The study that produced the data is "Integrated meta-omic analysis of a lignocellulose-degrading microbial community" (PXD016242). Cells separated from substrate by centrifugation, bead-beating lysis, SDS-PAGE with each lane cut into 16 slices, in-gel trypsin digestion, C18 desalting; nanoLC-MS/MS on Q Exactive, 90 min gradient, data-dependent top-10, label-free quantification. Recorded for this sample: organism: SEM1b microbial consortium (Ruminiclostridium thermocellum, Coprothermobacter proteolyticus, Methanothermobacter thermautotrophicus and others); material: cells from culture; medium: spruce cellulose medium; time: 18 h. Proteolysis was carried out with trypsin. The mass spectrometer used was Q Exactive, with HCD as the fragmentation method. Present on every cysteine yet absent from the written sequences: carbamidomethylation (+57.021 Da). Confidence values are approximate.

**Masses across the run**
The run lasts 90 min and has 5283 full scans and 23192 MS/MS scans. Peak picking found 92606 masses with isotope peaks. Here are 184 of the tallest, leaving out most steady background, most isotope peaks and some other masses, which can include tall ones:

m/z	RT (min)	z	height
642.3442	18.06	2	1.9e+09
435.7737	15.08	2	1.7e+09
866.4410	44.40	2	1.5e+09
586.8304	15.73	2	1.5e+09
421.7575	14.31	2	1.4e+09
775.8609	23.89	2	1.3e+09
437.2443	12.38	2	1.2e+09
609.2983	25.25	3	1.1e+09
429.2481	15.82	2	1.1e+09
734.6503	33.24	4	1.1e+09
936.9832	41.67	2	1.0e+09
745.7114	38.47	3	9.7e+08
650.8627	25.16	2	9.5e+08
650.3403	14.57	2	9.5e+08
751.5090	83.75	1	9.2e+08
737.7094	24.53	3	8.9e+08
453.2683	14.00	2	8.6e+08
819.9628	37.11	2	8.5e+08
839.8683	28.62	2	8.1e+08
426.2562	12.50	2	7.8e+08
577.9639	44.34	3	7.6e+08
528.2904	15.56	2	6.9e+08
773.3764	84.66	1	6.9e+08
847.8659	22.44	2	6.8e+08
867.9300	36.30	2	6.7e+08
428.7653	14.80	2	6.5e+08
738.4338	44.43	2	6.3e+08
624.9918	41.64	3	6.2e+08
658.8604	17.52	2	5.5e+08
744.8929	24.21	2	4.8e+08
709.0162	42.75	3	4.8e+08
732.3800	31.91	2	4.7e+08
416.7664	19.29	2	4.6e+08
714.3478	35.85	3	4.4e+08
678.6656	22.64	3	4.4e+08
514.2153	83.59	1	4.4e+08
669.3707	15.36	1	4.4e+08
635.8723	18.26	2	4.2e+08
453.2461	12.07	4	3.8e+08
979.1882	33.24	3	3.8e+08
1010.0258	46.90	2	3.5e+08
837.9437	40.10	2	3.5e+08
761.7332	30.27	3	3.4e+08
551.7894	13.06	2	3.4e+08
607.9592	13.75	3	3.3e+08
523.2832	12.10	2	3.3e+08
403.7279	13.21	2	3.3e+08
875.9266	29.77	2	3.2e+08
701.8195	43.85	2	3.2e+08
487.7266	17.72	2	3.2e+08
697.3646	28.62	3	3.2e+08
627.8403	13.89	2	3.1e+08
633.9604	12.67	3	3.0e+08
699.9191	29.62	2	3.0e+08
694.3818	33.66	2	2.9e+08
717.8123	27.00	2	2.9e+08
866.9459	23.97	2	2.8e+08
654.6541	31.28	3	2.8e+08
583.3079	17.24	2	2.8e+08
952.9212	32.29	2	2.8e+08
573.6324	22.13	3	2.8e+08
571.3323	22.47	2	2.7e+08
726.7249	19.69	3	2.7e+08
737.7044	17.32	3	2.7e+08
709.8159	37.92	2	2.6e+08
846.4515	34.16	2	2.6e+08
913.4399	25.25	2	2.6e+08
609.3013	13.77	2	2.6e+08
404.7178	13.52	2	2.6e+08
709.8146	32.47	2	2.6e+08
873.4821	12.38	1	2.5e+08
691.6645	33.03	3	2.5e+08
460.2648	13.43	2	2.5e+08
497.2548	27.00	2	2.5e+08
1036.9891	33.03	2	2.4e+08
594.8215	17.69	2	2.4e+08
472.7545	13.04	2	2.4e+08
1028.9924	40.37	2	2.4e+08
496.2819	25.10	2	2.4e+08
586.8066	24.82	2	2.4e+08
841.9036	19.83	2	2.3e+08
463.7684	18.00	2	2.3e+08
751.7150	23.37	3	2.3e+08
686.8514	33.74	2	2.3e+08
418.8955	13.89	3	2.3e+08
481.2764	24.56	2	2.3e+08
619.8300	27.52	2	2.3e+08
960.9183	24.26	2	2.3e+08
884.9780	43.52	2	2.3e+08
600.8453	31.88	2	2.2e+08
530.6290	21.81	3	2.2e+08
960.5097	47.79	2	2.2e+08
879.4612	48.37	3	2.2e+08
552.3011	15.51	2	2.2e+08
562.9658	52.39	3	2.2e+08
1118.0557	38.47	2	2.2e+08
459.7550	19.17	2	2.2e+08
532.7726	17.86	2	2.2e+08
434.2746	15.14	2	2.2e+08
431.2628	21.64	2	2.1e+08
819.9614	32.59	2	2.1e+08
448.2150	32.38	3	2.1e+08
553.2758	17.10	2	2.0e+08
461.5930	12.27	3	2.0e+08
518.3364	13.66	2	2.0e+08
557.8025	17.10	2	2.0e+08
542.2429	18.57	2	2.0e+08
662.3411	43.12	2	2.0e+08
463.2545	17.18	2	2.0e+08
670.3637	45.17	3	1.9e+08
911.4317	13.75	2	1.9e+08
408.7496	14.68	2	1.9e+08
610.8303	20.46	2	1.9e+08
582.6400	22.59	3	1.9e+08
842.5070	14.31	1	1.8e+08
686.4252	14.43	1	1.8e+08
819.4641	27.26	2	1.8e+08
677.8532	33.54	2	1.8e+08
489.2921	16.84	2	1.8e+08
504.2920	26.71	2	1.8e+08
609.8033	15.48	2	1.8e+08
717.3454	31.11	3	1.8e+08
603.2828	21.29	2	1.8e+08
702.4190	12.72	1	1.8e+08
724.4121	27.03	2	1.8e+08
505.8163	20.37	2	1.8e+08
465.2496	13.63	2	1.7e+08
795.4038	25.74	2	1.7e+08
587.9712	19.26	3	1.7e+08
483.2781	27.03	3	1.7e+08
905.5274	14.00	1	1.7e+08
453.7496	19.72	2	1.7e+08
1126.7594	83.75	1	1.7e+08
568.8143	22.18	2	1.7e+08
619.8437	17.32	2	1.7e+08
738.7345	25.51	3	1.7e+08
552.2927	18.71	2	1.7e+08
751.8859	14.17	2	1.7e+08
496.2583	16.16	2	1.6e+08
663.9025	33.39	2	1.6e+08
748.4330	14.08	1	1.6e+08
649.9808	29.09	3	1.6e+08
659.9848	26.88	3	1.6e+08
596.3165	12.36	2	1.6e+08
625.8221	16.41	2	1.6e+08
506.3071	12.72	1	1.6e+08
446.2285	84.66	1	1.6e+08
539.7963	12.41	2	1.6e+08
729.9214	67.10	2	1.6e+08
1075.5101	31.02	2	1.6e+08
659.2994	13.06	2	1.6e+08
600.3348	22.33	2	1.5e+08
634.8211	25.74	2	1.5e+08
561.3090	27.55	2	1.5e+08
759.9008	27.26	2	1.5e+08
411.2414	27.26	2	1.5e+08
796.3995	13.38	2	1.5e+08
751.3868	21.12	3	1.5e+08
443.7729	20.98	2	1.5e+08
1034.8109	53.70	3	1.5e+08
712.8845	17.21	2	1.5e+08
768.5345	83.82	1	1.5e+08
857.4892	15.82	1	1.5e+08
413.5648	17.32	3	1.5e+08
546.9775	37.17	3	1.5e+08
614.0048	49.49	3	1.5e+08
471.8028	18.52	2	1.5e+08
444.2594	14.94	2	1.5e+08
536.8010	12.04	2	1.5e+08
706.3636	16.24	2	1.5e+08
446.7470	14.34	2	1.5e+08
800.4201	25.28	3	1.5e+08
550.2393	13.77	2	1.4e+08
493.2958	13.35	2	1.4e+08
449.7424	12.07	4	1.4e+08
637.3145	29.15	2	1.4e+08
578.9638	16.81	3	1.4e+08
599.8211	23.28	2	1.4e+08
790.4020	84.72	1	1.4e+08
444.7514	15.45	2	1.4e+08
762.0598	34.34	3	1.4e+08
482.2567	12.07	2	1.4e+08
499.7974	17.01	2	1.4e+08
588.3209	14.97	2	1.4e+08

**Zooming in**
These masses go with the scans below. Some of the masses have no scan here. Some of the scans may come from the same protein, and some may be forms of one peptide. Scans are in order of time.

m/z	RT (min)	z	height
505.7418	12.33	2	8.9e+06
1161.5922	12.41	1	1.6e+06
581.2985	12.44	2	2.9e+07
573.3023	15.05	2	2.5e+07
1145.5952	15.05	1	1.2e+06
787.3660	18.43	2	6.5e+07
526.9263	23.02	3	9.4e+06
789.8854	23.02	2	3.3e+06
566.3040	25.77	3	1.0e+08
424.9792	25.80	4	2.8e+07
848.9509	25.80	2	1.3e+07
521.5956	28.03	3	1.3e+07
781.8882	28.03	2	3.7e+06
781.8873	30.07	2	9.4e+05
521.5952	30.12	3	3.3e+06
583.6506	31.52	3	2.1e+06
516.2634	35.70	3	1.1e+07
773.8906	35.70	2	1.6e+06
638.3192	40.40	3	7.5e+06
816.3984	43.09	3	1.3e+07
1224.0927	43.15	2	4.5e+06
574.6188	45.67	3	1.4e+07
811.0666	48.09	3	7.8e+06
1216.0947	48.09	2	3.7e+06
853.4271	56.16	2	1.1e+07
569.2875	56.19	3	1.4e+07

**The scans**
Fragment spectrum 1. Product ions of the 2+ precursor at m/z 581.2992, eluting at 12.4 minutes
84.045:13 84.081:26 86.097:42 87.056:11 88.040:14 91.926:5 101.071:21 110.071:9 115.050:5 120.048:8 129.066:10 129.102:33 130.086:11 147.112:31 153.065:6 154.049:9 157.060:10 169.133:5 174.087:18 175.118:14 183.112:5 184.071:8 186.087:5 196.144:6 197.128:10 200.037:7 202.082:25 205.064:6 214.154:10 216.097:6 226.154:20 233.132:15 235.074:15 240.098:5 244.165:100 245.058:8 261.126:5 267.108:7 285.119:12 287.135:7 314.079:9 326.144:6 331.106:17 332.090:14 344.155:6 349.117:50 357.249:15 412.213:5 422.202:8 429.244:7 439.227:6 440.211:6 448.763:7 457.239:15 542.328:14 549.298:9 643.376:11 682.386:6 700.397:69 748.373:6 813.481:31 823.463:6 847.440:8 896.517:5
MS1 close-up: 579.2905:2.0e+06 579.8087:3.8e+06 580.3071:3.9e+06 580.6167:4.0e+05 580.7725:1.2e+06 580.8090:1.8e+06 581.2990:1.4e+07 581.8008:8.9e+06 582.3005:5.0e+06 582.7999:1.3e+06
Shortlist: {"NSM[+15.9949]IGTGQLPK": 0.99}
Ion assignments:
  84.045 imm Q-17
  84.081 imm K-17
  86.097 imm L/I
  87.056 a1
  101.071 imm Q
  129.102 y1-18
  130.086 y1-17
  147.112 y1
  174.087 a2
  184.071 b2-18
  186.087 internal GQ
  202.082 b2
  216.097 internal GTG
  226.154 y2-18
  233.132 internal M[+15.9949]I-28
  235.074 internal SM[+15.9949]
  244.165 y2
  261.126 internal M[+15.9949]I
  285.119 b3-64
  287.135 internal TGQ
  331.106 b3-18
  332.090 b3-17
  344.155 internal GTGQ
  349.117 b3
  357.249 y3
  542.328 y5
  549.298 precursor-64^2
  643.376 y6
  682.386 y7-18
  700.397 y7
  813.481 y8
  896.517 y9-64

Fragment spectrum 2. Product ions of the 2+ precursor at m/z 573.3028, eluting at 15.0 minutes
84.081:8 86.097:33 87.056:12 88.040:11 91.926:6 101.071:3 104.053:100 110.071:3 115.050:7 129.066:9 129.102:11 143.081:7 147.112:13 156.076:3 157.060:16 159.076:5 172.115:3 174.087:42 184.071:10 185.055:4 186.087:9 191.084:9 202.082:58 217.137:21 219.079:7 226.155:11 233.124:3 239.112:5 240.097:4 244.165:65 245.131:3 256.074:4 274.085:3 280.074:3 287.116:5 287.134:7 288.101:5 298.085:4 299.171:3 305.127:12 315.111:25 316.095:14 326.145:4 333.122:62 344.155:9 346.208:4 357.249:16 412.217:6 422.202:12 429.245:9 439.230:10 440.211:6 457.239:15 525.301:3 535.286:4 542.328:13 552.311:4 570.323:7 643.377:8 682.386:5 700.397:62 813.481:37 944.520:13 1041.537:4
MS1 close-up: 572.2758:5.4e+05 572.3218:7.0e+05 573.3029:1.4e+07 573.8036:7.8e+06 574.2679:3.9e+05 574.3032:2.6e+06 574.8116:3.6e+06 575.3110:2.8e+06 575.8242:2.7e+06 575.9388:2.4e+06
Compared with scan 1, this peptide measures about 15.99 Da lighter. The peaks in common include that scan's b2, y1, y2, y3, y5, y6, y7 and y8. Shifted by that mass: that scan's b3 to 333.122.
Shortlist: {"NSMIGTGQLPK": 0.99}
Ion assignments:
  84.081 imm K-17
  86.097 imm L/I
  87.056 a1
  101.071 imm Q
  104.053 imm M
  129.102 y1-18
  147.112 y1
  159.076 internal GT
  174.087 a2
  184.071 b2-18
  185.055 b2-17
  186.087 internal GQ
  191.084 internal SM-28
  202.082 b2
  217.137 internal MI-28
  219.079 internal SM
  226.155 y2-18
  244.165 y2
  245.131 internal MI
  287.134 internal TGQ
  299.171 internal GQL
  305.127 a3
  315.111 b3-18
  316.095 b3-17
  333.122 b3
  344.155 internal GTGQ
  357.249 y3
  525.301 y5-17
  542.328 y5
  643.377 y6
  682.386 y7-18
  700.397 y7
  813.481 y8
  944.520 y9

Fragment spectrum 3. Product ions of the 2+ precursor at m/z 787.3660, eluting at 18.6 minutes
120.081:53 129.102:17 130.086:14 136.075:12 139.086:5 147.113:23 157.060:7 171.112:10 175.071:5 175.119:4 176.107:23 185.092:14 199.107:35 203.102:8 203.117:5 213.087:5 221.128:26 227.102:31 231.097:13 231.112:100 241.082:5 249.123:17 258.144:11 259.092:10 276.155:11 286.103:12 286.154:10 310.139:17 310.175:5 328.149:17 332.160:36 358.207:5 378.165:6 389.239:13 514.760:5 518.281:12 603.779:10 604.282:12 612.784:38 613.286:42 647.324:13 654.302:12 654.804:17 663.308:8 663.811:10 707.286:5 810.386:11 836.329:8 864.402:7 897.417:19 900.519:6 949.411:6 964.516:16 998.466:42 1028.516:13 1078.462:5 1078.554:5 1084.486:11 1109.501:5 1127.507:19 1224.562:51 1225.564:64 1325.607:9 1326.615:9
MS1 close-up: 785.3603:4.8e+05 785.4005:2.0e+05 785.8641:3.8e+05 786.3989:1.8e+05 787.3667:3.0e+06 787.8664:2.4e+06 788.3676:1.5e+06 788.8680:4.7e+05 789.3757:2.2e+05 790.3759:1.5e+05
Shortlist: {"FTTPETSYEELEK": 0.99}
Ion assignments:
  120.081 imm F
  129.102 y1-18
  130.086 y1-17
  136.075 imm Y
  147.113 y1
  171.112 internal TP-28
  185.092 internal TT-18
  199.107 internal TP
  203.102 internal TT
  213.087 internal ET-18
  221.128 a2
  227.102 internal PE
  231.097 internal ET
  231.112 b2-18
  241.082 internal EE-18
  249.123 b2
  258.144 y2-18
  259.092 internal EE
  276.155 y2
  310.139 internal TPE-18
  328.149 internal TPE
  332.160 b3-18
  389.239 y3
  518.281 y4
  603.779 y10-18^2
  604.282 y10-18^2 M+1
  612.784 y10^2
  613.286 y10^2 M+1
  647.324 y5
  654.302 y11-18^2
  654.804 y11-18^2 M+1
  663.308 y11^2
  663.811 y11^2 M+1
  707.286 internal PETSYE
  810.386 y6
  897.417 y7
  998.466 y8
  1109.501 y9-18
  1127.507 y9
  1224.562 y10
  1225.564 y10 M+1
  1325.607 y11
  1326.615 y11 M+1

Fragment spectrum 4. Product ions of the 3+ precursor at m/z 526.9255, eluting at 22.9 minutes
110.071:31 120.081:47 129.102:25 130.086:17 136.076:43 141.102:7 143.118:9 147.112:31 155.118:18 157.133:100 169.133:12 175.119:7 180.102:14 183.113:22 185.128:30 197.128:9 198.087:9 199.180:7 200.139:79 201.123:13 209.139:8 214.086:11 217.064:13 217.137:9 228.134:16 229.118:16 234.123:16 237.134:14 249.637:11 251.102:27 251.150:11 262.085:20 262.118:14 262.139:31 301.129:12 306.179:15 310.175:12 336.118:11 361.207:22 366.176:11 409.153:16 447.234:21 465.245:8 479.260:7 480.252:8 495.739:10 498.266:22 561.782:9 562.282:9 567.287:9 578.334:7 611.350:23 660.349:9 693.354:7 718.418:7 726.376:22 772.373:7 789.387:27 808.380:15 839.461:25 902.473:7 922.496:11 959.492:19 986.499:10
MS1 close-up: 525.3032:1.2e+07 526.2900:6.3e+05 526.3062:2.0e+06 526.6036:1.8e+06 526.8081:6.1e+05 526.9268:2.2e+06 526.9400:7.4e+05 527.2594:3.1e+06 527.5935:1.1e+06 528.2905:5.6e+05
Shortlist: {"ALM[+15.9949]NFM[+15.9949]LDLHVDK": 0.99}
Ion assignments:
  110.071 imm H
  120.081 imm F
  129.102 y1-18
  130.086 y1-17
  147.112 y1
  157.133 a2
  185.128 b2
  249.637 y4^2
  262.139 y2
  306.179 y5^2
  361.207 y3
  366.176 internal DLH
  409.153 internal M[+15.9949]NF
  465.245 internal DLHV
  479.260 internal LDLH
  480.252 y4-18
  498.266 y4
  567.287 y9^2
  611.350 y5
  726.376 y6
  839.461 y7
  922.496 y8-64
  986.499 y8

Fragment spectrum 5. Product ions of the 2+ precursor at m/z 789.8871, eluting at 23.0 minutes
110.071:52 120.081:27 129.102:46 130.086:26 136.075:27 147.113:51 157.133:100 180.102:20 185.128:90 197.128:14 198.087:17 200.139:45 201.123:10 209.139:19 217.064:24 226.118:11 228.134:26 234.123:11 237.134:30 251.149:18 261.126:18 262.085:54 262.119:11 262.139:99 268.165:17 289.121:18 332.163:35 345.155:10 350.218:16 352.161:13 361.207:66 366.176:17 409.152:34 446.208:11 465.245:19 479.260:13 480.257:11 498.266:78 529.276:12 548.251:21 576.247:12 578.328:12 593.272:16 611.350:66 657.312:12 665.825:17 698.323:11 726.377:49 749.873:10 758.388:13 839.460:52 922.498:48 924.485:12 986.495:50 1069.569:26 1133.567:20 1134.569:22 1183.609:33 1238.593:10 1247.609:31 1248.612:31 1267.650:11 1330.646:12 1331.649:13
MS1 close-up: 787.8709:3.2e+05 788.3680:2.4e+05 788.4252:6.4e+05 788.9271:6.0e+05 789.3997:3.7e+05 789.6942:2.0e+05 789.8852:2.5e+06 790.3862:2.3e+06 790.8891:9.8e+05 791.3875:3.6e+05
Same neutral mass as scan 4, in a different charge state and at about the same time. Recurring here: scan 4's y1, y2, y3, y4, y5, y6, y7 and y8.
Shortlist: {"ALM[+15.9949]NFM[+15.9949]LDLHVDK": 0.99}
Ion assignments:
  110.071 imm H
  120.081 imm F
  129.102 y1-18
  130.086 y1-17
  147.113 y1
  157.133 a2
  185.128 b2
  209.139 internal HV-28
  234.123 internal NF-28
  237.134 internal HV
  251.149 internal LH
  261.126 internal LM[+15.9949]
  262.085 internal M[+15.9949]N
  262.119 internal NF
  262.139 y2
  268.165 b3-64
  332.163 b3
  350.218 internal LHV
  352.161 internal HVD
  361.207 y3
  366.176 internal DLH
  409.152 internal M[+15.9949]NF
  446.208 b4
  465.245 internal DLHV
  479.260 internal LDLH
  480.257 y4-18
  498.266 y4
  529.276 b5-64
  576.247 b5-17
  593.272 b5
  611.350 y5
  726.377 y6
  839.460 y7
  922.498 y8-64
  986.495 y8
  1069.569 y9-64
  1133.567 y9
  1134.569 y9 M+1
  1183.609 y10-64
  1247.609 y10
  1248.612 y10 M+1
  1330.646 y11-64
  1331.649 y11-64 M+1

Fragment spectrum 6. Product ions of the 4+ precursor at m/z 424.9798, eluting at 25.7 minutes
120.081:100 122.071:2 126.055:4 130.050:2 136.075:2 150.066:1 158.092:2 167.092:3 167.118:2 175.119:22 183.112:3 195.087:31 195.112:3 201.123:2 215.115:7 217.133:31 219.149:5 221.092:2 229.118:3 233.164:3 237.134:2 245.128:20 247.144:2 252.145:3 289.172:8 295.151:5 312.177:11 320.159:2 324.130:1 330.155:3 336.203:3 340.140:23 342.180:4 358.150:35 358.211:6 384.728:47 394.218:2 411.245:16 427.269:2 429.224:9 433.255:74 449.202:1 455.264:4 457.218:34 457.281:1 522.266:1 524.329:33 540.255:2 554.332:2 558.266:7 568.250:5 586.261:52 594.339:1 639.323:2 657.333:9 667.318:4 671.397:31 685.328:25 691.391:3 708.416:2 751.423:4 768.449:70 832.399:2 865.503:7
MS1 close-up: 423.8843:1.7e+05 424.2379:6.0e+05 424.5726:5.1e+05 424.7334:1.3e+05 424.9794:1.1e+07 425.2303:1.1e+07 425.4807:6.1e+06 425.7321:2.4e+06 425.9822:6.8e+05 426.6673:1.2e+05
Shortlist: {"HGYVEVFPPFLVHR": 0.99}
Ion assignments:
  120.081 imm F
  136.075 imm Y
  158.092 y1-17
  167.092 a2
  167.118 internal PP-28
  175.119 y1
  195.087 b2
  195.112 internal PP
  201.123 internal VE-28
  217.133 internal FP-28
  219.149 internal VF-28
  221.092 internal GY
  229.118 internal VE
  237.134 internal VH
  245.128 internal FP
  247.144 internal VF
  289.172 y7^3
  295.151 y2-17
  312.177 y2
  320.159 internal GYV
  330.155 a3
  336.203 y5^2
  340.140 b3-18
  342.180 internal FPP
  358.150 b3
  358.211 internal PFL
  384.728 y6^2
  394.218 y3-17
  411.245 y3
  429.224 a4
  433.255 y7^2
  449.202 internal GYVE
  455.264 internal PPFL
  457.218 b4
  457.281 internal PFLV
  524.329 y4
  554.332 internal PPFLV
  558.266 a5
  568.250 b5-18
  586.261 b5
  594.339 internal PFLVH
  657.333 a6
  667.318 b6-18
  671.397 y5
  685.328 b6
  691.391 internal PPFLVH
  751.423 y6-17
  768.449 y6
  832.399 b7
  865.503 y7

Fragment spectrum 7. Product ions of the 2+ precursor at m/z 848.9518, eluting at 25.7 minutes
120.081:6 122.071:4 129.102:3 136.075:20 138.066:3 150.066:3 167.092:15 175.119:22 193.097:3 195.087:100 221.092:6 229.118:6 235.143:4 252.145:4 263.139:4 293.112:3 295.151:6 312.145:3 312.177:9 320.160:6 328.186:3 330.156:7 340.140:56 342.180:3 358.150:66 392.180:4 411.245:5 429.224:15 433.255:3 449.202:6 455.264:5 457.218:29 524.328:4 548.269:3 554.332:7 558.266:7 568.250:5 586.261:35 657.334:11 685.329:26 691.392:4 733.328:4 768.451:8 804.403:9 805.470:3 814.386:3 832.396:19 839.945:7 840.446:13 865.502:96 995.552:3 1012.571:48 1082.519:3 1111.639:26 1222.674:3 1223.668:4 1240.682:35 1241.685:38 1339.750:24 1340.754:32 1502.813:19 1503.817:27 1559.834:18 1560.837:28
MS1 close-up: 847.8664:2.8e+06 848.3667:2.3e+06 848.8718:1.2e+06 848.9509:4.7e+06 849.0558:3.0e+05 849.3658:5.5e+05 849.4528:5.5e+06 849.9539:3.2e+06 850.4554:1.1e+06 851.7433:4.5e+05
Same neutral mass as scan 6, in a different charge state and at about the same time. Shared peaks include scan 6's b7, y1, y2, y3, y4, y6, y7 and y7^2.
Shortlist: {"HGYVEVFPPFLVHR": 0.99}
Ion assignments:
  120.081 imm F
  136.075 imm Y
  167.092 a2
  175.119 y1
  193.097 internal GY-28
  195.087 b2
  221.092 internal GY
  229.118 internal VE
  235.143 internal YV-28
  263.139 internal YV
  295.151 y2-17
  312.177 y2
  320.160 internal GYV
  328.186 internal VEV
  330.156 a3
  340.140 b3-18
  342.180 internal FPP
  358.150 b3
  392.180 internal YVE
  411.245 y3
  429.224 a4
  433.255 y7^2
  449.202 internal GYVE
  455.264 internal PPFL
  457.218 b4
  524.328 y4
  554.332 internal PPFLV
  558.266 a5
  568.250 b5-18
  586.261 b5
  657.334 a6
  685.329 b6
  691.392 internal PPFLVH
  768.451 y6
  804.403 a7
  814.386 b7-18
  832.396 b7
  839.945 precursor-18^2
  840.446 precursor-18^2 M+1
  865.502 y7
  995.552 y8-17
  1012.571 y8
  1111.639 y9
  1222.674 y10-18
  1223.668 y10-18 M+1
  1240.682 y10
  1241.685 y10 M+1
  1339.750 y11
  1340.754 y11 M+1
  1502.813 y12
  1503.817 y12 M+1
  1559.834 y13
  1560.837 y13 M+1

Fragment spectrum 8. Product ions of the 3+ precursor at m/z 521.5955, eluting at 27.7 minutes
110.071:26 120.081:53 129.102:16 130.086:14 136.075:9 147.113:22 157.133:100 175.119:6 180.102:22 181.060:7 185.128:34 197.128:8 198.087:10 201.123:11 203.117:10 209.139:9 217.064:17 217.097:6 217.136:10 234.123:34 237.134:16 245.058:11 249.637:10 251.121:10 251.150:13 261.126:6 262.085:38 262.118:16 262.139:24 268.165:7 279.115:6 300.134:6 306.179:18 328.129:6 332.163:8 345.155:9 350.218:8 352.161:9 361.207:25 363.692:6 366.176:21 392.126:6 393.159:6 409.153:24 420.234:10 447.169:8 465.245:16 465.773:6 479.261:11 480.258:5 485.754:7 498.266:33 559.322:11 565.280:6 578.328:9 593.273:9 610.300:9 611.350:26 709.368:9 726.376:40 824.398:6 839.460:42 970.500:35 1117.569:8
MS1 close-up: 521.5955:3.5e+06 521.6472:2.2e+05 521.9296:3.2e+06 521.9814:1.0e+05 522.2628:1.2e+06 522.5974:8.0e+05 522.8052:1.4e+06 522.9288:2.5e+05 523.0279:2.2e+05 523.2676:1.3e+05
Relative to scan 4, this peptide measures about 15.99 Da lighter. Shared peaks include that scan's y2, y3, y4, y4^2, y5, y5^2, y6 and y7. Moved by the same mass: that scan's y8 to 970.500.
Shortlist: {"ALM[+15.9949]NFMLDLHVDK": 0.99}
Ion assignments:
  110.071 imm H
  120.081 imm F
  129.102 y1-18
  130.086 y1-17
  147.113 y1
  157.133 a2
  185.128 b2
  209.139 internal HV-28
  234.123 internal NF-28
  237.134 internal HV
  249.637 y4^2
  251.121 internal FM-28
  251.150 internal LH
  261.126 internal LM[+15.9949]
  262.085 internal M[+15.9949]N
  262.118 internal NF
  262.139 y2
  268.165 b3-64
  279.115 internal FM
  306.179 y5^2
  332.163 b3
  350.218 internal LHV
  352.161 internal HVD
  361.207 y3
  363.692 y6^2
  366.176 internal DLH
  393.159 internal NFM
  409.153 internal M[+15.9949]NF
  420.234 y7^2
  465.245 internal DLHV
  479.261 internal LDLH
  480.258 y4-18
  485.754 y8^2
  498.266 y4
  565.280 a5
  593.273 b5
  611.350 y5
  726.376 y6
  839.460 y7
  970.500 y8
  1117.569 y9

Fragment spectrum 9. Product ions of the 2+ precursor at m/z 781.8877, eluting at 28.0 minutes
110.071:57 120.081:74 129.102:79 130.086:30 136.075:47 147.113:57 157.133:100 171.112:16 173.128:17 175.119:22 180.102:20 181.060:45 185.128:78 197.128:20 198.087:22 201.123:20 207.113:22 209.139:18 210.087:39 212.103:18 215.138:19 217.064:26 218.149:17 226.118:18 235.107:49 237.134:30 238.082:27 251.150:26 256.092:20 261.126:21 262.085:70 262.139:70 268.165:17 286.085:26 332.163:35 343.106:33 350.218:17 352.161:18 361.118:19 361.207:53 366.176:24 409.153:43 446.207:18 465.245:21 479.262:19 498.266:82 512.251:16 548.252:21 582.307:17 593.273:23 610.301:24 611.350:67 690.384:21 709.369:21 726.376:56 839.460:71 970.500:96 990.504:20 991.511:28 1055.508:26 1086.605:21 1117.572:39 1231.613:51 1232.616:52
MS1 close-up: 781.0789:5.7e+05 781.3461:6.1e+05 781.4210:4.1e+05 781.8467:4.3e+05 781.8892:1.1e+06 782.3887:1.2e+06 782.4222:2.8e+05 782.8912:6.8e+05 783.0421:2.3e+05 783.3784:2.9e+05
Same neutral mass as scan 8, in a different charge state and at about the same time. Shared peaks include that scan's y2, y3, y4, y5, y6, y7, y8 and y9.
Shortlist: {"ALM[+15.9949]NFMLDLHVDK": 0.99}
Ion assignments:
  110.071 imm H
  120.081 imm F
  129.102 y1-18
  130.086 y1-17
  147.113 y1
  157.133 a2
  185.128 b2
  209.139 internal HV-28
  237.134 internal HV
  251.150 internal LH
  261.126 internal LM[+15.9949]
  262.085 internal M[+15.9949]N
  262.139 y2
  268.165 b3-64
  332.163 b3
  350.218 internal LHV
  352.161 internal HVD
  361.207 y3
  366.176 internal DLH
  409.153 internal M[+15.9949]NF
  446.207 b4
  465.245 internal DLHV
  479.262 internal LDLH
  498.266 y4
  593.273 b5
  611.350 y5
  726.376 y6
  839.460 y7
  970.500 y8
  1117.572 y9
  1231.613 y10
  1232.616 y10 M+1

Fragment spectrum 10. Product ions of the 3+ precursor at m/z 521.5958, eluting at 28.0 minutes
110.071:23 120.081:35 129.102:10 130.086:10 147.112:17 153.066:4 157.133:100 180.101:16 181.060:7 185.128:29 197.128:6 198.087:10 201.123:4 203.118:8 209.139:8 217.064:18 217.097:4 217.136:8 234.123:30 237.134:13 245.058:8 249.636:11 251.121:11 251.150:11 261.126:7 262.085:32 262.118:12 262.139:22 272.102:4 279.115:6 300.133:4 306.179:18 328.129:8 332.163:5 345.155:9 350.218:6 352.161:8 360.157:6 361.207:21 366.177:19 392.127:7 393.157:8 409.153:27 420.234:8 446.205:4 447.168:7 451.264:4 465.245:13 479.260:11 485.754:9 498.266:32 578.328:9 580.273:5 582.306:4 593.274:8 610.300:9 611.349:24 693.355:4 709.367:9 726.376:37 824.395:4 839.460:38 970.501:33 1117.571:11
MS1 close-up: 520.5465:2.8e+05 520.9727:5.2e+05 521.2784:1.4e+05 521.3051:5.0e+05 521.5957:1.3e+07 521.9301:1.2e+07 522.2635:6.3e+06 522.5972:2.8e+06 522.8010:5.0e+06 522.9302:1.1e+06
The same precursor as scan 8 and at about the same time. Shared peaks include scan 8's y5, y5^2, y6, y7, y7^2, y8, y8^2 and y9.
Shortlist: {"ALM[+15.9949]NFMLDLHVDK": 0.99}
Ion assignments:
  110.071 imm H
  120.081 imm F
  129.102 y1-18
  130.086 y1-17
  147.112 y1
  157.133 a2
  185.128 b2
  209.139 internal HV-28
  234.123 internal NF-28
  237.134 internal HV
  249.636 y4^2
  251.121 internal FM-28
  251.150 internal LH
  261.126 internal LM[+15.9949]
  262.085 internal M[+15.9949]N
  262.118 internal NF
  262.139 y2
  279.115 internal FM
  306.179 y5^2
  332.163 b3
  350.218 internal LHV
  352.161 internal HVD
  360.157 internal MLD
  361.207 y3
  366.177 internal DLH
  393.157 internal NFM
  409.153 internal M[+15.9949]NF
  420.234 y7^2
  446.205 b4
  465.245 internal DLHV
  479.260 internal LDLH
  485.754 y8^2
  498.266 y4
  593.274 b5
  611.349 y5
  726.376 y6
  839.460 y7
  970.501 y8
  1117.571 y9

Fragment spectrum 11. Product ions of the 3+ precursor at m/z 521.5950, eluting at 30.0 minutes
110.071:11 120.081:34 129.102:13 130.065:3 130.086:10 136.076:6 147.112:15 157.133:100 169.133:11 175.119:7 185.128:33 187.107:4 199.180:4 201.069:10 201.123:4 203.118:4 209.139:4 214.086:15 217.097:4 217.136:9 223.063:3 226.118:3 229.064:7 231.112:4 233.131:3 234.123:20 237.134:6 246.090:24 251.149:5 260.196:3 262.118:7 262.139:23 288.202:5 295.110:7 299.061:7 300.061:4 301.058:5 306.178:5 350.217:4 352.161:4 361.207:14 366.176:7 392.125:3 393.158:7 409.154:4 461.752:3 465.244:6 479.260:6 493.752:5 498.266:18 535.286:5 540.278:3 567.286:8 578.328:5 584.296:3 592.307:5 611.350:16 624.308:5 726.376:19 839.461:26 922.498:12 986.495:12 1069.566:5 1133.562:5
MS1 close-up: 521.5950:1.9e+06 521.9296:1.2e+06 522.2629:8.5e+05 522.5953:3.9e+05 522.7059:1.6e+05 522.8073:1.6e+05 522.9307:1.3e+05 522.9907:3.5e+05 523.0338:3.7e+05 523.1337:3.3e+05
Same precursor as scan 8, but 2 min later. A modification may sit on another residue here, which would move the fragments between the two sites. Recurring here: that scan's y1, y2, y3, y4, y5, y5^2, y6 and y7.
Shortlist: {"ALMNFM[+15.9949]LDLHVDK": 0.99}
Ion assignments:
  110.071 imm H
  120.081 imm F
  129.102 y1-18
  130.086 y1-17
  147.112 y1
  157.133 a2
  185.128 b2
  209.139 internal HV-28
  234.123 internal NF-28
  237.134 internal HV
  246.090 internal MN
  251.149 internal LH
  262.118 internal NF
  262.139 y2
  295.110 internal FM[+15.9949]
  306.178 y5^2
  350.217 internal LHV
  352.161 internal HVD
  361.207 y3
  366.176 internal DLH
  393.158 internal MNF
  409.154 internal NFM[+15.9949]
  461.752 y8-64^2
  465.244 internal DLHV
  479.260 internal LDLH
  493.752 y8^2
  498.266 y4
  535.286 y9-64^2
  567.286 y9^2
  592.307 y10-64^2
  611.350 y5
  624.308 y10^2
  726.376 y6
  839.461 y7
  922.498 y8-64
  986.495 y8
  1069.566 y9-64
  1133.562 y9

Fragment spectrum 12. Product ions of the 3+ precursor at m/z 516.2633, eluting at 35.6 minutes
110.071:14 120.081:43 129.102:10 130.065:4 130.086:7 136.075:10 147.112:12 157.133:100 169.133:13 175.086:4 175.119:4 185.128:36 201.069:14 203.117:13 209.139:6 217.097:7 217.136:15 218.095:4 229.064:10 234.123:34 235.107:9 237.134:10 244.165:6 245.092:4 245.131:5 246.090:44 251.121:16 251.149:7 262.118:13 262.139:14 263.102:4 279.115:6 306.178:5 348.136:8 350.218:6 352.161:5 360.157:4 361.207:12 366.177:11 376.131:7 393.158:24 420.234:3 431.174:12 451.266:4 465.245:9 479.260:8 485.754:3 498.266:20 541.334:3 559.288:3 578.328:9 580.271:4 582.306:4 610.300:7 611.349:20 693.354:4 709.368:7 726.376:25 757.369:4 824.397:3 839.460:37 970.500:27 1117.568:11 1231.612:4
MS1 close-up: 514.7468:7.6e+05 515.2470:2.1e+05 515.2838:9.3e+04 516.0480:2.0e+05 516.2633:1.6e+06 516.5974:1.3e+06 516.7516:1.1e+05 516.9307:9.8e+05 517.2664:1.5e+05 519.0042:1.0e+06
Compared with scan 9, this peptide measures about 15.99 Da lighter. The peaks in common include scan 9's y3, y4, y5, y6, y7, y8, y9 and y10.
Shortlist: {"ALMNFMLDLHVDK": 0.99}
Ion assignments:
  110.071 imm H
  120.081 imm F
  129.102 y1-18
  130.086 y1-17
  147.112 y1
  157.133 a2
  185.128 b2
  209.139 internal HV-28
  217.136 internal LM-28
  218.095 internal MN-28
  234.123 internal NF-28
  237.134 internal HV
  245.131 internal LM
  246.090 internal MN
  251.121 internal FM-28
  251.149 internal LH
  262.118 internal NF
  262.139 y2
  279.115 internal FM
  306.178 y5^2
  350.218 internal LHV
  352.161 internal HVD
  360.157 internal MLD
  361.207 y3
  366.177 internal DLH
  393.158 internal MNF
  420.234 y7^2
  465.245 internal DLHV
  479.260 internal LDLH
  485.754 y8^2
  498.266 y4
  559.288 y9^2
  611.349 y5
  726.376 y6
  839.460 y7
  970.500 y8
  1117.568 y9
  1231.612 y10

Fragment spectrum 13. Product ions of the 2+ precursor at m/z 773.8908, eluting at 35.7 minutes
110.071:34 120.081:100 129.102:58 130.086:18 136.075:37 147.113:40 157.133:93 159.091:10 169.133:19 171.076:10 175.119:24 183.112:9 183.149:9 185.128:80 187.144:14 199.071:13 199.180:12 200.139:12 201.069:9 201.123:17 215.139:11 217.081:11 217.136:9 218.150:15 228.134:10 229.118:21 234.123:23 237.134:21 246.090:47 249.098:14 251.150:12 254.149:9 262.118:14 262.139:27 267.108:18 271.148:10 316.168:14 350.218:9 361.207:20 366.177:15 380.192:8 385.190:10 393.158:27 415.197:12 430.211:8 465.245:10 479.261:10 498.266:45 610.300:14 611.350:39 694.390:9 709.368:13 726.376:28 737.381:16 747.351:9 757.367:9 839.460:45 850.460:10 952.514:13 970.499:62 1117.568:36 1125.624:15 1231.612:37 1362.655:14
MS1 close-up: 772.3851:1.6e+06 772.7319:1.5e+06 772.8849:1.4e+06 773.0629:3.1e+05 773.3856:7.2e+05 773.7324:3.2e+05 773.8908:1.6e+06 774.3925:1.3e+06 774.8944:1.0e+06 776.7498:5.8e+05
The same neutral mass as scan 12, in a different charge state and at about the same time. Shared peaks include that scan's y3, y4, y5, y6, y7, y8, y9 and y10.
Shortlist: {"ALMNFMLDLHVDK": 0.99}
Ion assignments:
  110.071 imm H
  120.081 imm F
  129.102 y1-18
  130.086 y1-17
  147.113 y1
  157.133 a2
  185.128 b2
  201.123 internal LD-28
  229.118 internal LD
  234.123 internal NF-28
  237.134 internal HV
  246.090 internal MN
  251.150 internal LH
  262.118 internal NF
  262.139 y2
  316.168 b3
  350.218 internal LHV
  361.207 y3
  366.177 internal DLH
  393.158 internal MNF
  430.211 b4
  465.245 internal DLHV
  479.261 internal LDLH
  498.266 y4
  611.350 y5
  726.376 y6
  839.460 y7
  970.499 y8
  1117.568 y9
  1231.612 y10
  1362.655 y11

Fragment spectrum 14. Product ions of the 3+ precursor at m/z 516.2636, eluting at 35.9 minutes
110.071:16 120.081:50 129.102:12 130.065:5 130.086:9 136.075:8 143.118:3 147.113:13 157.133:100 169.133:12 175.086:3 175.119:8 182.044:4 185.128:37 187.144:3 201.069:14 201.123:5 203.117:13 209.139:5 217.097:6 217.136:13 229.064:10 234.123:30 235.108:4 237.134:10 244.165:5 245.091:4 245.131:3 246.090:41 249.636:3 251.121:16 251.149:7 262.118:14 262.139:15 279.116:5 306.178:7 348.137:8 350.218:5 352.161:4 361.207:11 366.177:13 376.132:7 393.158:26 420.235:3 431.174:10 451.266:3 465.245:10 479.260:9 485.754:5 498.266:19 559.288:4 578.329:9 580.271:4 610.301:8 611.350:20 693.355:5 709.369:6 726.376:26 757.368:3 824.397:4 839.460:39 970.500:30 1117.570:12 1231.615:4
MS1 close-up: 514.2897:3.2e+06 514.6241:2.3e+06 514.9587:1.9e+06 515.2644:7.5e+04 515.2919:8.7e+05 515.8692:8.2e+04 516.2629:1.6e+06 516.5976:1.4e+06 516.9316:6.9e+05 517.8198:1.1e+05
Same precursor as scan 12 and at about the same time. The peaks in common include that scan's y6, y7, y7^2, y8, y8^2, y9, y9^2 and y10.
Shortlist: {"ALMNFMLDLHVDK": 0.99}
Ion assignments:
  110.071 imm H
  120.081 imm F
  129.102 y1-18
  130.086 y1-17
  147.113 y1
  157.133 a2
  185.128 b2
  209.139 internal HV-28
  217.136 internal LM-28
  234.123 internal NF-28
  237.134 internal HV
  245.131 internal LM
  246.090 internal MN
  249.636 y4^2
  251.121 internal FM-28
  251.149 internal LH
  262.118 internal NF
  262.139 y2
  279.116 internal FM
  306.178 y5^2
  350.218 internal LHV
  352.161 internal HVD
  361.207 y3
  366.177 internal DLH
  393.158 internal MNF
  420.235 y7^2
  465.245 internal DLHV
  479.260 internal LDLH
  485.754 y8^2
  498.266 y4
  559.288 y9^2
  611.350 y5
  726.376 y6
  839.460 y7
  970.500 y8
  1117.570 y9
  1231.615 y10

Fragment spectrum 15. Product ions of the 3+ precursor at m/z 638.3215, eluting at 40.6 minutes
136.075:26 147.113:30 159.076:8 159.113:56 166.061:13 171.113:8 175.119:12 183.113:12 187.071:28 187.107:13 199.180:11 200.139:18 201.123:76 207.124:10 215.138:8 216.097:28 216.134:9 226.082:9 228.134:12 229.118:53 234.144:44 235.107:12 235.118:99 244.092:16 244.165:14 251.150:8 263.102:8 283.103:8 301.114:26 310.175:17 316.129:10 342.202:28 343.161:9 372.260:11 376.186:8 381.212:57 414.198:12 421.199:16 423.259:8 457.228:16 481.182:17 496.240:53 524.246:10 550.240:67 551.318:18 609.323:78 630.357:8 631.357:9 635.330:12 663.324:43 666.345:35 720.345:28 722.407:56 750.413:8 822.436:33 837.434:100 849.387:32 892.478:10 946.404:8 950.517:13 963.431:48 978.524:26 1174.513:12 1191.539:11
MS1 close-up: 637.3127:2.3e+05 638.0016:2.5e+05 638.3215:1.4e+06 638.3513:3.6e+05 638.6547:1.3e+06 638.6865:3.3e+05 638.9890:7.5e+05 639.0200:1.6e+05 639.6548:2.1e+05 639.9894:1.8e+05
Shortlist: {"PHWEIGENLDILDFSK": 0.99}
Ion assignments:
  147.113 y1
  159.076 internal GE-28
  171.113 internal IG
  187.071 internal GE
  200.139 internal NL-28
  201.123 internal LD-28
  207.124 a2
  216.097 internal EN-28
  216.134 y2-18
  226.082 internal EN-18
  228.134 internal NL
  229.118 internal LD
  234.144 y2
  235.107 internal FS
  235.118 b2
  244.092 internal EN
  263.102 internal DF
  283.103 internal GEN-18
  301.114 internal GEN
  316.129 internal WE
  342.202 internal LDI
  343.161 internal NLD
  376.186 internal LDF
  381.212 y3
  414.198 internal IGEN
  421.199 b3
  457.228 internal DILD
  496.240 y4
  550.240 b4
  609.323 y5
  635.330 a5
  663.324 b5
  720.345 b6
  722.407 y6
  837.434 y7
  849.387 b7
  946.404 b8-17
  950.517 y8
  963.431 b8
  1174.513 b10-17
  1191.539 b10

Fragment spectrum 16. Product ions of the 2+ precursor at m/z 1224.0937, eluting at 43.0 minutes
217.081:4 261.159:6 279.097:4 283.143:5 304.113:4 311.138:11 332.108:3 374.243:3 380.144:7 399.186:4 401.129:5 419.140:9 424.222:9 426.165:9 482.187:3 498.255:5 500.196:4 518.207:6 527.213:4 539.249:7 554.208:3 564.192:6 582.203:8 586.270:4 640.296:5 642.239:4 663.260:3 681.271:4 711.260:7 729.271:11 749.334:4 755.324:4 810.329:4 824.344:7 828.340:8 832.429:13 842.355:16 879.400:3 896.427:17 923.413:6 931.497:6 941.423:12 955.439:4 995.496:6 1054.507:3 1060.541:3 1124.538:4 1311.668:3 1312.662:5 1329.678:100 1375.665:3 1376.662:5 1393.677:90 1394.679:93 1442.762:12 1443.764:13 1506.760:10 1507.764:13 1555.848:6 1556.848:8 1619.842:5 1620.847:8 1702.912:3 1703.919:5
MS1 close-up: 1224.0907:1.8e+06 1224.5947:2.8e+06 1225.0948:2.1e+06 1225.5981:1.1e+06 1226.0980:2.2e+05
Shortlist: {"VSDTDYFLIPTAEVPVTNM[+15.9949]YR": 0.90}
Ion assignments:
  304.113 internal SDT
  332.108 internal DTD
  374.243 internal FLI
  380.144 internal TDY
  399.186 internal PTAE
  419.140 internal SDTD
  424.222 internal YFL
  426.165 internal DYF
  498.255 internal PTAEV
  500.196 b5-18
  518.207 b5
  527.213 internal TDYF
  539.249 internal DYFL
  640.296 y11-17^2
  663.260 b6-18
  681.271 b6
  810.329 b7-18
  828.340 b7
  832.429 y7-64
  879.400 y7-17
  896.427 y7
  923.413 b8-18
  931.497 y8-64
  941.423 b8
  995.496 y8
  1054.507 b9
  1060.541 y9-64
  1124.538 y9
  1329.678 y12-64
  1375.665 y12-18
  1393.677 y12
  1394.679 y12 M+1
  1442.762 y13-64
  1443.764 y13-64 M+1
  1506.760 y13
  1507.764 y13 M+1
  1555.848 y14-64
  1556.848 y14-64 M+1
  1619.842 y14
  1620.847 y14 M+1
  1702.912 y15-64
  1703.919 y15-64 M+1

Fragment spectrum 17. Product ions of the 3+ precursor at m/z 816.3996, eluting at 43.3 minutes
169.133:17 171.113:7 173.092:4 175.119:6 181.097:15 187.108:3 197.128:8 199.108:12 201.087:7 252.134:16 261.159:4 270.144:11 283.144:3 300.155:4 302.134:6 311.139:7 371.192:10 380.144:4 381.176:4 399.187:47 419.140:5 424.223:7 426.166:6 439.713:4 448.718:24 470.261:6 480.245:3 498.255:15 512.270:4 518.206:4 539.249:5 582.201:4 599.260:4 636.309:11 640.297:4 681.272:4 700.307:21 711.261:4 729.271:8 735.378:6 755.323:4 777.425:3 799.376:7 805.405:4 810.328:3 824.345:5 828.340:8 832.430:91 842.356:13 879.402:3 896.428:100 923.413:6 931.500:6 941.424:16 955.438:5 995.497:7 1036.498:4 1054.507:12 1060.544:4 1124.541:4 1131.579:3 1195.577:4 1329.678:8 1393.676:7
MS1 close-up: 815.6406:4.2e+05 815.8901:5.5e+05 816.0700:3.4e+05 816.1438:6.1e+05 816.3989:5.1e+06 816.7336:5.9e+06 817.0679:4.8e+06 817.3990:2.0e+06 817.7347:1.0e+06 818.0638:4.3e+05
Same neutral mass as scan 16, at another charge and at about the same time. Shared peaks include scan 16's b6, b7, b8, b9, y7, y8, y9 and y12.
Shortlist: {"VSDTDYFLIPTAEVPVTNM[+15.9949]YR": 0.99}
Ion assignments:
  169.133 internal VP-28
  171.113 internal PT-28
  173.092 internal TA
  175.119 y1
  181.097 internal PT-18
  187.108 b2
  197.128 internal VP
  199.108 internal PT
  201.087 internal AE
  252.134 internal PTA-18
  261.159 internal FL
  270.144 internal PTA
  283.144 internal YF-28
  300.155 internal AEV
  302.134 b3
  311.139 internal YF
  380.144 internal TDY
  399.187 internal PTAE
  419.140 internal SDTD
  424.223 internal YFL
  426.166 internal DYF
  439.713 y7-18^2
  448.718 y7^2
  498.255 y8^2
  518.206 b5
  539.249 internal DYFL
  599.260 y4
  636.309 y5-64
  640.297 y11-17^2
  681.272 b6
  700.307 y5
  735.378 y6-64
  799.376 y6
  810.328 b7-18
  828.340 b7
  832.430 y7-64
  879.402 y7-17
  896.428 y7
  923.413 b8-18
  931.500 y8-64
  941.424 b8
  995.497 y8
  1036.498 b9-18
  1054.507 b9
  1060.544 y9-64
  1124.541 y9
  1131.579 y10-64
  1195.577 y10
  1329.678 y12-64
  1393.676 y12

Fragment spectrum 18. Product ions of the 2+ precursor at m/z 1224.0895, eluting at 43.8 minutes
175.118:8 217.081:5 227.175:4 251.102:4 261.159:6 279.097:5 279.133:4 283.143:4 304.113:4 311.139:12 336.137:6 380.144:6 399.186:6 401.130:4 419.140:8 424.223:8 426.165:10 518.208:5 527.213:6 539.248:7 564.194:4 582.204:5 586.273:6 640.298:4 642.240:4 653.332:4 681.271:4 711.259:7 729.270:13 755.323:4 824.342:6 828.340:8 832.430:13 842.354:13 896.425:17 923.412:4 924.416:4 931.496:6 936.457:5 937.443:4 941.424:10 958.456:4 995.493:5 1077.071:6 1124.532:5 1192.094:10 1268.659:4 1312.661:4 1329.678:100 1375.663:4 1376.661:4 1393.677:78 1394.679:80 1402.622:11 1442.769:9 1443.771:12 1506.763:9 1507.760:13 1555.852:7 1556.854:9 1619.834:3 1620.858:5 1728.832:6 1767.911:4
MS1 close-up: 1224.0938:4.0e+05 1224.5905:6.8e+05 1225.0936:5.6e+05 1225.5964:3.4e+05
The same precursor as scan 16. The peaks in common include that scan's b7, b8, y7, y8, y9, y12, y13 and y14.
Shortlist: {"VSDTDYFLIPTAEVPVTNM[+15.9949]YR": 0.90}
Ion assignments:
  175.118 y1
  304.113 internal SDT
  380.144 internal TDY
  399.186 internal PTAE
  419.140 internal SDTD
  424.223 internal YFL
  426.165 internal DYF
  518.208 b5
  527.213 internal TDYF
  539.248 internal DYFL
  640.298 y11-17^2
  681.271 b6
  828.340 b7
  832.430 y7-64
  896.425 y7
  923.412 b8-18
  924.416 b8-18 M+1
  931.496 y8-64
  941.424 b8
  995.493 y8
  1124.532 y9
  1192.094 precursor-64^2
  1329.678 y12-64
  1375.663 y12-18
  1376.661 y12-17
  1393.677 y12
  1394.679 y12 M+1
  1442.769 y13-64
  1443.771 y13-64 M+1
  1506.763 y13
  1507.760 y13 M+1
  1555.852 y14-64
  1556.854 y14-64 M+1
  1619.834 y14

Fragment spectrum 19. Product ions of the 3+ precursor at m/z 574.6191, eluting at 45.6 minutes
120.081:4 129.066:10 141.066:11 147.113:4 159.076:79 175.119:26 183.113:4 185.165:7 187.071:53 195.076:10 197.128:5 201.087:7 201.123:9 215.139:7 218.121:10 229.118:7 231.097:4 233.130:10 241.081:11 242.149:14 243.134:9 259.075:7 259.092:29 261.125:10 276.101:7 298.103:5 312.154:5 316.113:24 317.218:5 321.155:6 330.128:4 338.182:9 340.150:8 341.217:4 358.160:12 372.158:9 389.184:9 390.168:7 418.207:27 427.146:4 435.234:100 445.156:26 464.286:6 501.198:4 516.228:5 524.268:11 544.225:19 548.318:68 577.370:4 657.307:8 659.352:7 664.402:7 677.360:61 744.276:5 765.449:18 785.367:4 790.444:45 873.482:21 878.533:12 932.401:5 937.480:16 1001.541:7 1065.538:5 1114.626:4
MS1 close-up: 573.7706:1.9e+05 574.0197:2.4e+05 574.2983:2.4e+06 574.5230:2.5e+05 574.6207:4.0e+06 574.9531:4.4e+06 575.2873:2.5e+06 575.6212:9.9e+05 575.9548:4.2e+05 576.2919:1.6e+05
Shortlist: {"DAEEVLQM[+15.9949]LEIPYR": 0.99}
Ion assignments:
  159.076 a2
  175.119 y1
  187.071 b2
  201.087 internal AE
  201.123 internal EV-28
  215.139 internal LE-28
  218.121 y3^2
  229.118 internal EV
  231.097 internal EE-28
  233.130 internal M[+15.9949]L-28
  241.081 internal EE-18
  242.149 internal LQ
  243.134 internal LE
  259.092 internal EE
  261.125 internal M[+15.9949]L
  276.101 internal QM[+15.9949]
  298.103 b3-18
  316.113 b3
  321.155 y2-17
  330.128 internal AEE
  338.182 y2
  340.150 internal EEV-18
  341.217 internal VLQ
  358.160 internal EEV
  372.158 internal M[+15.9949]LE-18
  389.184 internal LQM[+15.9949]
  390.168 internal M[+15.9949]LE
  418.207 y3-17
  427.146 b4-18
  435.234 y3
  445.156 b4
  516.228 a5
  524.268 y8-18^2
  544.225 b5
  548.318 y4
  657.307 b6
  659.352 y5-18
  677.360 y5
  785.367 b7
  790.444 y6
  873.482 y7-64
  932.401 b8
  937.480 y7
  1001.541 y8-64
  1065.538 y8
  1114.626 y9-64

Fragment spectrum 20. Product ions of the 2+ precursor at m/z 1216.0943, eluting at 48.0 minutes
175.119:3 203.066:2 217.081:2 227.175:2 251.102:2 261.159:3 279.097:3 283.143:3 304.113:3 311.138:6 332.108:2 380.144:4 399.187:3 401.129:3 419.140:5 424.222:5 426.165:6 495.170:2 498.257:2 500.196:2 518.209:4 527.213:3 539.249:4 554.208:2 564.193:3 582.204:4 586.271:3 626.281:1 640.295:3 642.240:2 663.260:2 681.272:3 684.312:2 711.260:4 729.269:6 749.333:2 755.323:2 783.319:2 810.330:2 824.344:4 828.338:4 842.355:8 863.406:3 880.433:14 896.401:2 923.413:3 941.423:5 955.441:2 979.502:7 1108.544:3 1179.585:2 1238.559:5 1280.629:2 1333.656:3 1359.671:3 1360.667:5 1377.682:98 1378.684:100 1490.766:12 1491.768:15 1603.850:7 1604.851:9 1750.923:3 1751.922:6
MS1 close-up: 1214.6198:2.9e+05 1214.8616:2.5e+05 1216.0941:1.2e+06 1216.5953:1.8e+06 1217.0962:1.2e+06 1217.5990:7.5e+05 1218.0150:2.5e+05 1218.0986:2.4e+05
Against scan 18, this peptide measures about 15.99 Da lighter. Recurring here: scan 18's b5, b6, b7, b8 and y1. Moved by the same mass: scan 18's y7 to 880.433, y8 to 979.502, y9 to 1108.544, y12 to 1377.682, y13 to 1490.766.
Shortlist: {"VSDTDYFLIPTAEVPVTNMYR": 0.99}
Ion assignments:
  175.119 y1
  203.066 internal SD
  217.081 internal DT
  227.175 internal LI
  251.102 internal DY-28
  261.159 internal FL
  279.097 internal DY
  283.143 internal YF-28
  304.113 internal SDT
  311.138 internal YF
  332.108 internal DTD
  380.144 internal TDY
  399.187 internal PTAE
  419.140 internal SDTD
  424.222 internal YFL
  426.165 internal DYF
  495.170 internal DTDY
  498.257 internal PTAEV
  500.196 b5-18
  518.209 b5
  527.213 internal TDYF
  539.249 internal DYFL
  663.260 b6-18
  681.272 b6
  684.312 y5
  810.330 b7-18
  828.338 b7
  863.406 y7-17
  880.433 y7
  923.413 b8-18
  941.423 b8
  979.502 y8
  1108.544 y9
  1179.585 y10
  1280.629 y11
  1359.671 y12-18
  1360.667 y12-17
  1377.682 y12
  1378.684 y12 M+1
  1490.766 y13
  1491.768 y13 M+1
  1603.850 y14
  1604.851 y14 M+1
  1750.923 y15
  1751.922 y15 M+1

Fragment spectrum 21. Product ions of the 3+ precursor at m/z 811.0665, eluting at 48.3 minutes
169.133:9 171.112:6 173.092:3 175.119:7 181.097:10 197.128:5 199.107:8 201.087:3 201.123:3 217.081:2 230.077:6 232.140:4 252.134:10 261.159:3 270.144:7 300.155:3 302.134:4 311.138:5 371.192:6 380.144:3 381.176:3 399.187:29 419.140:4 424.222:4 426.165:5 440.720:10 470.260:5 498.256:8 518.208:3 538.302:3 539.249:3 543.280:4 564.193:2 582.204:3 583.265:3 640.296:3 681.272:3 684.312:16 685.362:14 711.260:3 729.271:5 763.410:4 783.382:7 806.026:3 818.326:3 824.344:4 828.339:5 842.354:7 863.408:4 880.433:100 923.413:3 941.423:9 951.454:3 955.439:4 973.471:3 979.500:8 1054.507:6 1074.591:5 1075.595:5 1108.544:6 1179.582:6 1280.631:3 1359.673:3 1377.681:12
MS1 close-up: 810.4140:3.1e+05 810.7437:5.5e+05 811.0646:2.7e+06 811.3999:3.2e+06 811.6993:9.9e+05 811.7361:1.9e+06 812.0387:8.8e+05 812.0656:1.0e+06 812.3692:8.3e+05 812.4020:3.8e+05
The same neutral mass as scan 20, at another charge and at about the same time. The peaks in common include scan 20's y1, y5, y7, y8, y9, y10, y11 and y12.
Shortlist: {"VSDTDYFLIPTAEVPVTNMYR": 0.99}
Ion assignments:
  169.133 internal VP-28
  171.112 internal PT-28
  173.092 internal TA
  175.119 y1
  181.097 internal PT-18
  197.128 internal VP
  199.107 internal PT
  201.087 internal AE
  201.123 internal VT
  217.081 internal DT
  252.134 internal PTA-18
  261.159 internal FL
  270.144 internal PTA
  300.155 internal AEV
  302.134 b3
  311.138 internal YF
  380.144 internal TDY
  399.187 internal PTAE
  419.140 internal SDTD
  424.222 internal YFL
  426.165 internal DYF
  440.720 y7^2
  498.256 internal PTAEV
  518.208 b5
  539.249 internal DYFL
  583.265 y4
  681.272 b6
  684.312 y5
  783.382 y6
  828.339 b7
  863.408 y7-17
  880.433 y7
  923.413 b8-18
  941.423 b8
  979.500 y8
  1054.507 b9
  1108.544 y9
  1179.582 y10
  1280.631 y11
  1359.673 y12-18
  1377.681 y12

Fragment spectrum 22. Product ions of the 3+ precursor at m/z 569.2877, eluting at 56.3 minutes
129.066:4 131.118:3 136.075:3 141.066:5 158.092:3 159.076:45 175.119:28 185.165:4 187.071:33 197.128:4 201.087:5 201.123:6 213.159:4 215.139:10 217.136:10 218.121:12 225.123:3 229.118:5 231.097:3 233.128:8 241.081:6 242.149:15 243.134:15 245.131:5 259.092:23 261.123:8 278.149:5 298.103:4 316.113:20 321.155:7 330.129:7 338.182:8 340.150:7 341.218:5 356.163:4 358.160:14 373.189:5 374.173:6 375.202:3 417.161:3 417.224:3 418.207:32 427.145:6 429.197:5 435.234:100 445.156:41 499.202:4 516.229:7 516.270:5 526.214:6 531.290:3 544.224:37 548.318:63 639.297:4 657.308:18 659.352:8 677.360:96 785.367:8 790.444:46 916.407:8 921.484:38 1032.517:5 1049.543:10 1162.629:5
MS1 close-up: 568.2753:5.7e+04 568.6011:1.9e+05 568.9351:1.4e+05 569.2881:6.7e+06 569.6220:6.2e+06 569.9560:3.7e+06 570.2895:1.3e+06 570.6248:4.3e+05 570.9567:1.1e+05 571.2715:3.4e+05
Compared with scan 19, the neutral mass is about 15.99 Da lighter. The peaks in common include that scan's b7, y1, y2, y3, y3^2, y4, y5 and y6. Shifted by that mass: that scan's b8 to 916.407, y7 to 921.484, y8 to 1049.543.
Shortlist: {"DAEEVLQMLEIPYR": 0.99}
Ion assignments:
  136.075 imm Y
  158.092 y1-17
  159.076 a2
  175.119 y1
  185.165 internal VL-28
  187.071 b2
  201.087 internal AE
  201.123 internal EV-28
  213.159 internal VL
  215.139 internal LE-28
  217.136 internal ML-28
  218.121 y3^2
  225.123 internal LE-18
  229.118 internal EV
  231.097 internal EE-28
  233.128 internal PY-28
  241.081 internal EE-18
  242.149 internal LQ
  243.134 internal LE
  245.131 internal ML
  259.092 internal EE
  261.123 internal PY
  298.103 b3-18
  316.113 b3
  321.155 y2-17
  330.129 internal AEE
  338.182 y2
  340.150 internal EEV-18
  341.218 internal VLQ
  356.163 internal MLE-18
  358.160 internal EEV
  373.189 internal LQM
  374.173 internal MLE
  417.161 a4
  417.224 y3-18
  418.207 y3-17
  427.145 b4-18
  429.197 internal AEEV
  435.234 y3
  445.156 b4
  516.229 a5
  516.270 y8-18^2
  526.214 b5-18
  531.290 y4-17
  544.224 b5
  548.318 y4
  639.297 b6-18
  657.308 b6
  659.352 y5-18
  677.360 y5
  785.367 b7
  790.444 y6
  916.407 b8
  921.484 y7
  1032.517 y8-17
  1049.543 y8
  1162.629 y9

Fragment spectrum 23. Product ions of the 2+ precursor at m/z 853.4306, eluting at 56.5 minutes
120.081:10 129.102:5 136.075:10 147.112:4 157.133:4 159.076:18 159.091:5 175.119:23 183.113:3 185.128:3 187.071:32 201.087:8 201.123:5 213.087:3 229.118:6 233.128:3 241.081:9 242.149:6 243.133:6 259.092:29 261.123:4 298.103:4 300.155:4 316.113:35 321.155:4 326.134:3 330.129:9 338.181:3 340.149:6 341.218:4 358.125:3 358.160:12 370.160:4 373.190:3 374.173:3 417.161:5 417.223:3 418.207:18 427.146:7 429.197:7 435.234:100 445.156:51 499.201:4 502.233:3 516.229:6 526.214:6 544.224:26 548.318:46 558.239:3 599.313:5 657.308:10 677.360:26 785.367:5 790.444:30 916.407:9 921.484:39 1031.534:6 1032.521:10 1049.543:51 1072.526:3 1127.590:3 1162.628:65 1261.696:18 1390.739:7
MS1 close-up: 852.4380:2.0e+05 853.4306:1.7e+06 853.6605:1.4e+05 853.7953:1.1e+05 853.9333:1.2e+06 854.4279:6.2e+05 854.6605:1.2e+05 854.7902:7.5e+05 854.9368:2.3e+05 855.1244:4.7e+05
Same neutral mass as scan 22, in a different charge state and at about the same time. Recurring here: scan 22's y2, y3, y4, y5, y6, y7, y8 and y9.
Shortlist: {"DAEEVLQMLEIPYR": 0.99}
Ion assignments:
  136.075 imm Y
  159.076 a2
  175.119 y1
  187.071 b2
  201.087 internal AE
  201.123 internal EV-28
  229.118 internal EV
  233.128 internal PY-28
  241.081 internal EE-18
  242.149 internal LQ
  243.133 internal LE
  259.092 internal EE
  261.123 internal PY
  298.103 b3-18
  316.113 b3
  321.155 y2-17
  330.129 internal AEE
  338.181 y2
  340.149 internal EEV-18
  341.218 internal VLQ
  358.160 internal EEV
  373.190 internal LQM
  374.173 internal MLE
  417.161 a4
  417.223 y3-18
  418.207 y3-17
  427.146 b4-18
  429.197 internal AEEV
  435.234 y3
  445.156 b4
  502.233 internal QMLE
  516.229 a5
  526.214 b5-18
  544.224 b5
  548.318 y4
  657.308 b6
  677.360 y5
  785.367 b7
  790.444 y6
  916.407 b8
  921.484 y7
  1031.534 y8-18
  1032.521 y8-17
  1049.543 y8
  1162.628 y9
  1261.696 y10
  1390.739 y11

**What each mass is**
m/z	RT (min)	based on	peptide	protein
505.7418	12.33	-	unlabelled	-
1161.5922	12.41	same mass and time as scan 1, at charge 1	NSM[+15.9949]IGTGQLPK	serS
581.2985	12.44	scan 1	NSM[+15.9949]IGTGQLPK	serS
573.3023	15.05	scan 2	NSMIGTGQLPK	serS
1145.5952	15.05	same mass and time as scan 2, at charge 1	NSMIGTGQLPK	serS
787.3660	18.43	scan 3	FTTPETSYEELEK	serS
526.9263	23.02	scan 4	ALM[+15.9949]NFM[+15.9949]LDLHVDK	serS
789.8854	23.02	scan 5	ALM[+15.9949]NFM[+15.9949]LDLHVDK	serS
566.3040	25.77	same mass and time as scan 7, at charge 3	HGYVEVFPPFLVHR	serS
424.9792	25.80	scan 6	HGYVEVFPPFLVHR	serS
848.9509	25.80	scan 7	HGYVEVFPPFLVHR	serS
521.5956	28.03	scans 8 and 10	ALM[+15.9949]NFMLDLHVDK	serS
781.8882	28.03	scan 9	ALM[+15.9949]NFMLDLHVDK	serS
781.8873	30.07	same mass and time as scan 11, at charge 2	ALMNFM[+15.9949]LDLHVDK	serS
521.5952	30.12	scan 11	ALMNFM[+15.9949]LDLHVDK	serS
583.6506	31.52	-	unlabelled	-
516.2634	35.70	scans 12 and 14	ALMNFMLDLHVDK	serS
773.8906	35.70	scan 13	ALMNFMLDLHVDK	serS
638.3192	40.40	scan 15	PHWEIGENLDILDFSK	serS
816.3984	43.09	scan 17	VSDTDYFLIPTAEVPVTNM[+15.9949]YR	serS
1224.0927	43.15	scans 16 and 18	VSDTDYFLIPTAEVPVTNM[+15.9949]YR	serS
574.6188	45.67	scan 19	DAEEVLQM[+15.9949]LEIPYR	serS
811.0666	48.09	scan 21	VSDTDYFLIPTAEVPVTNMYR	serS
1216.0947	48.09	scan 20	VSDTDYFLIPTAEVPVTNMYR	serS
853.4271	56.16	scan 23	DAEEVLQMLEIPYR	serS
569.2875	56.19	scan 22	DAEEVLQMLEIPYR	serS

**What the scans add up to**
- Scans 1, 2, 3, 4, 5, 6, 7, 8, 9, 10, 11, 12, 13, 14, 15, 16, 17, 18, 19, 20, 21, 22 and 23: 7 peptides of Serine--tRNA ligase (serS, A3DI04, Acetivibrio thermocellus). These scans cover residues 138-153, 175-212, 220-240, 288-300 and 304-317 of its 423 residues.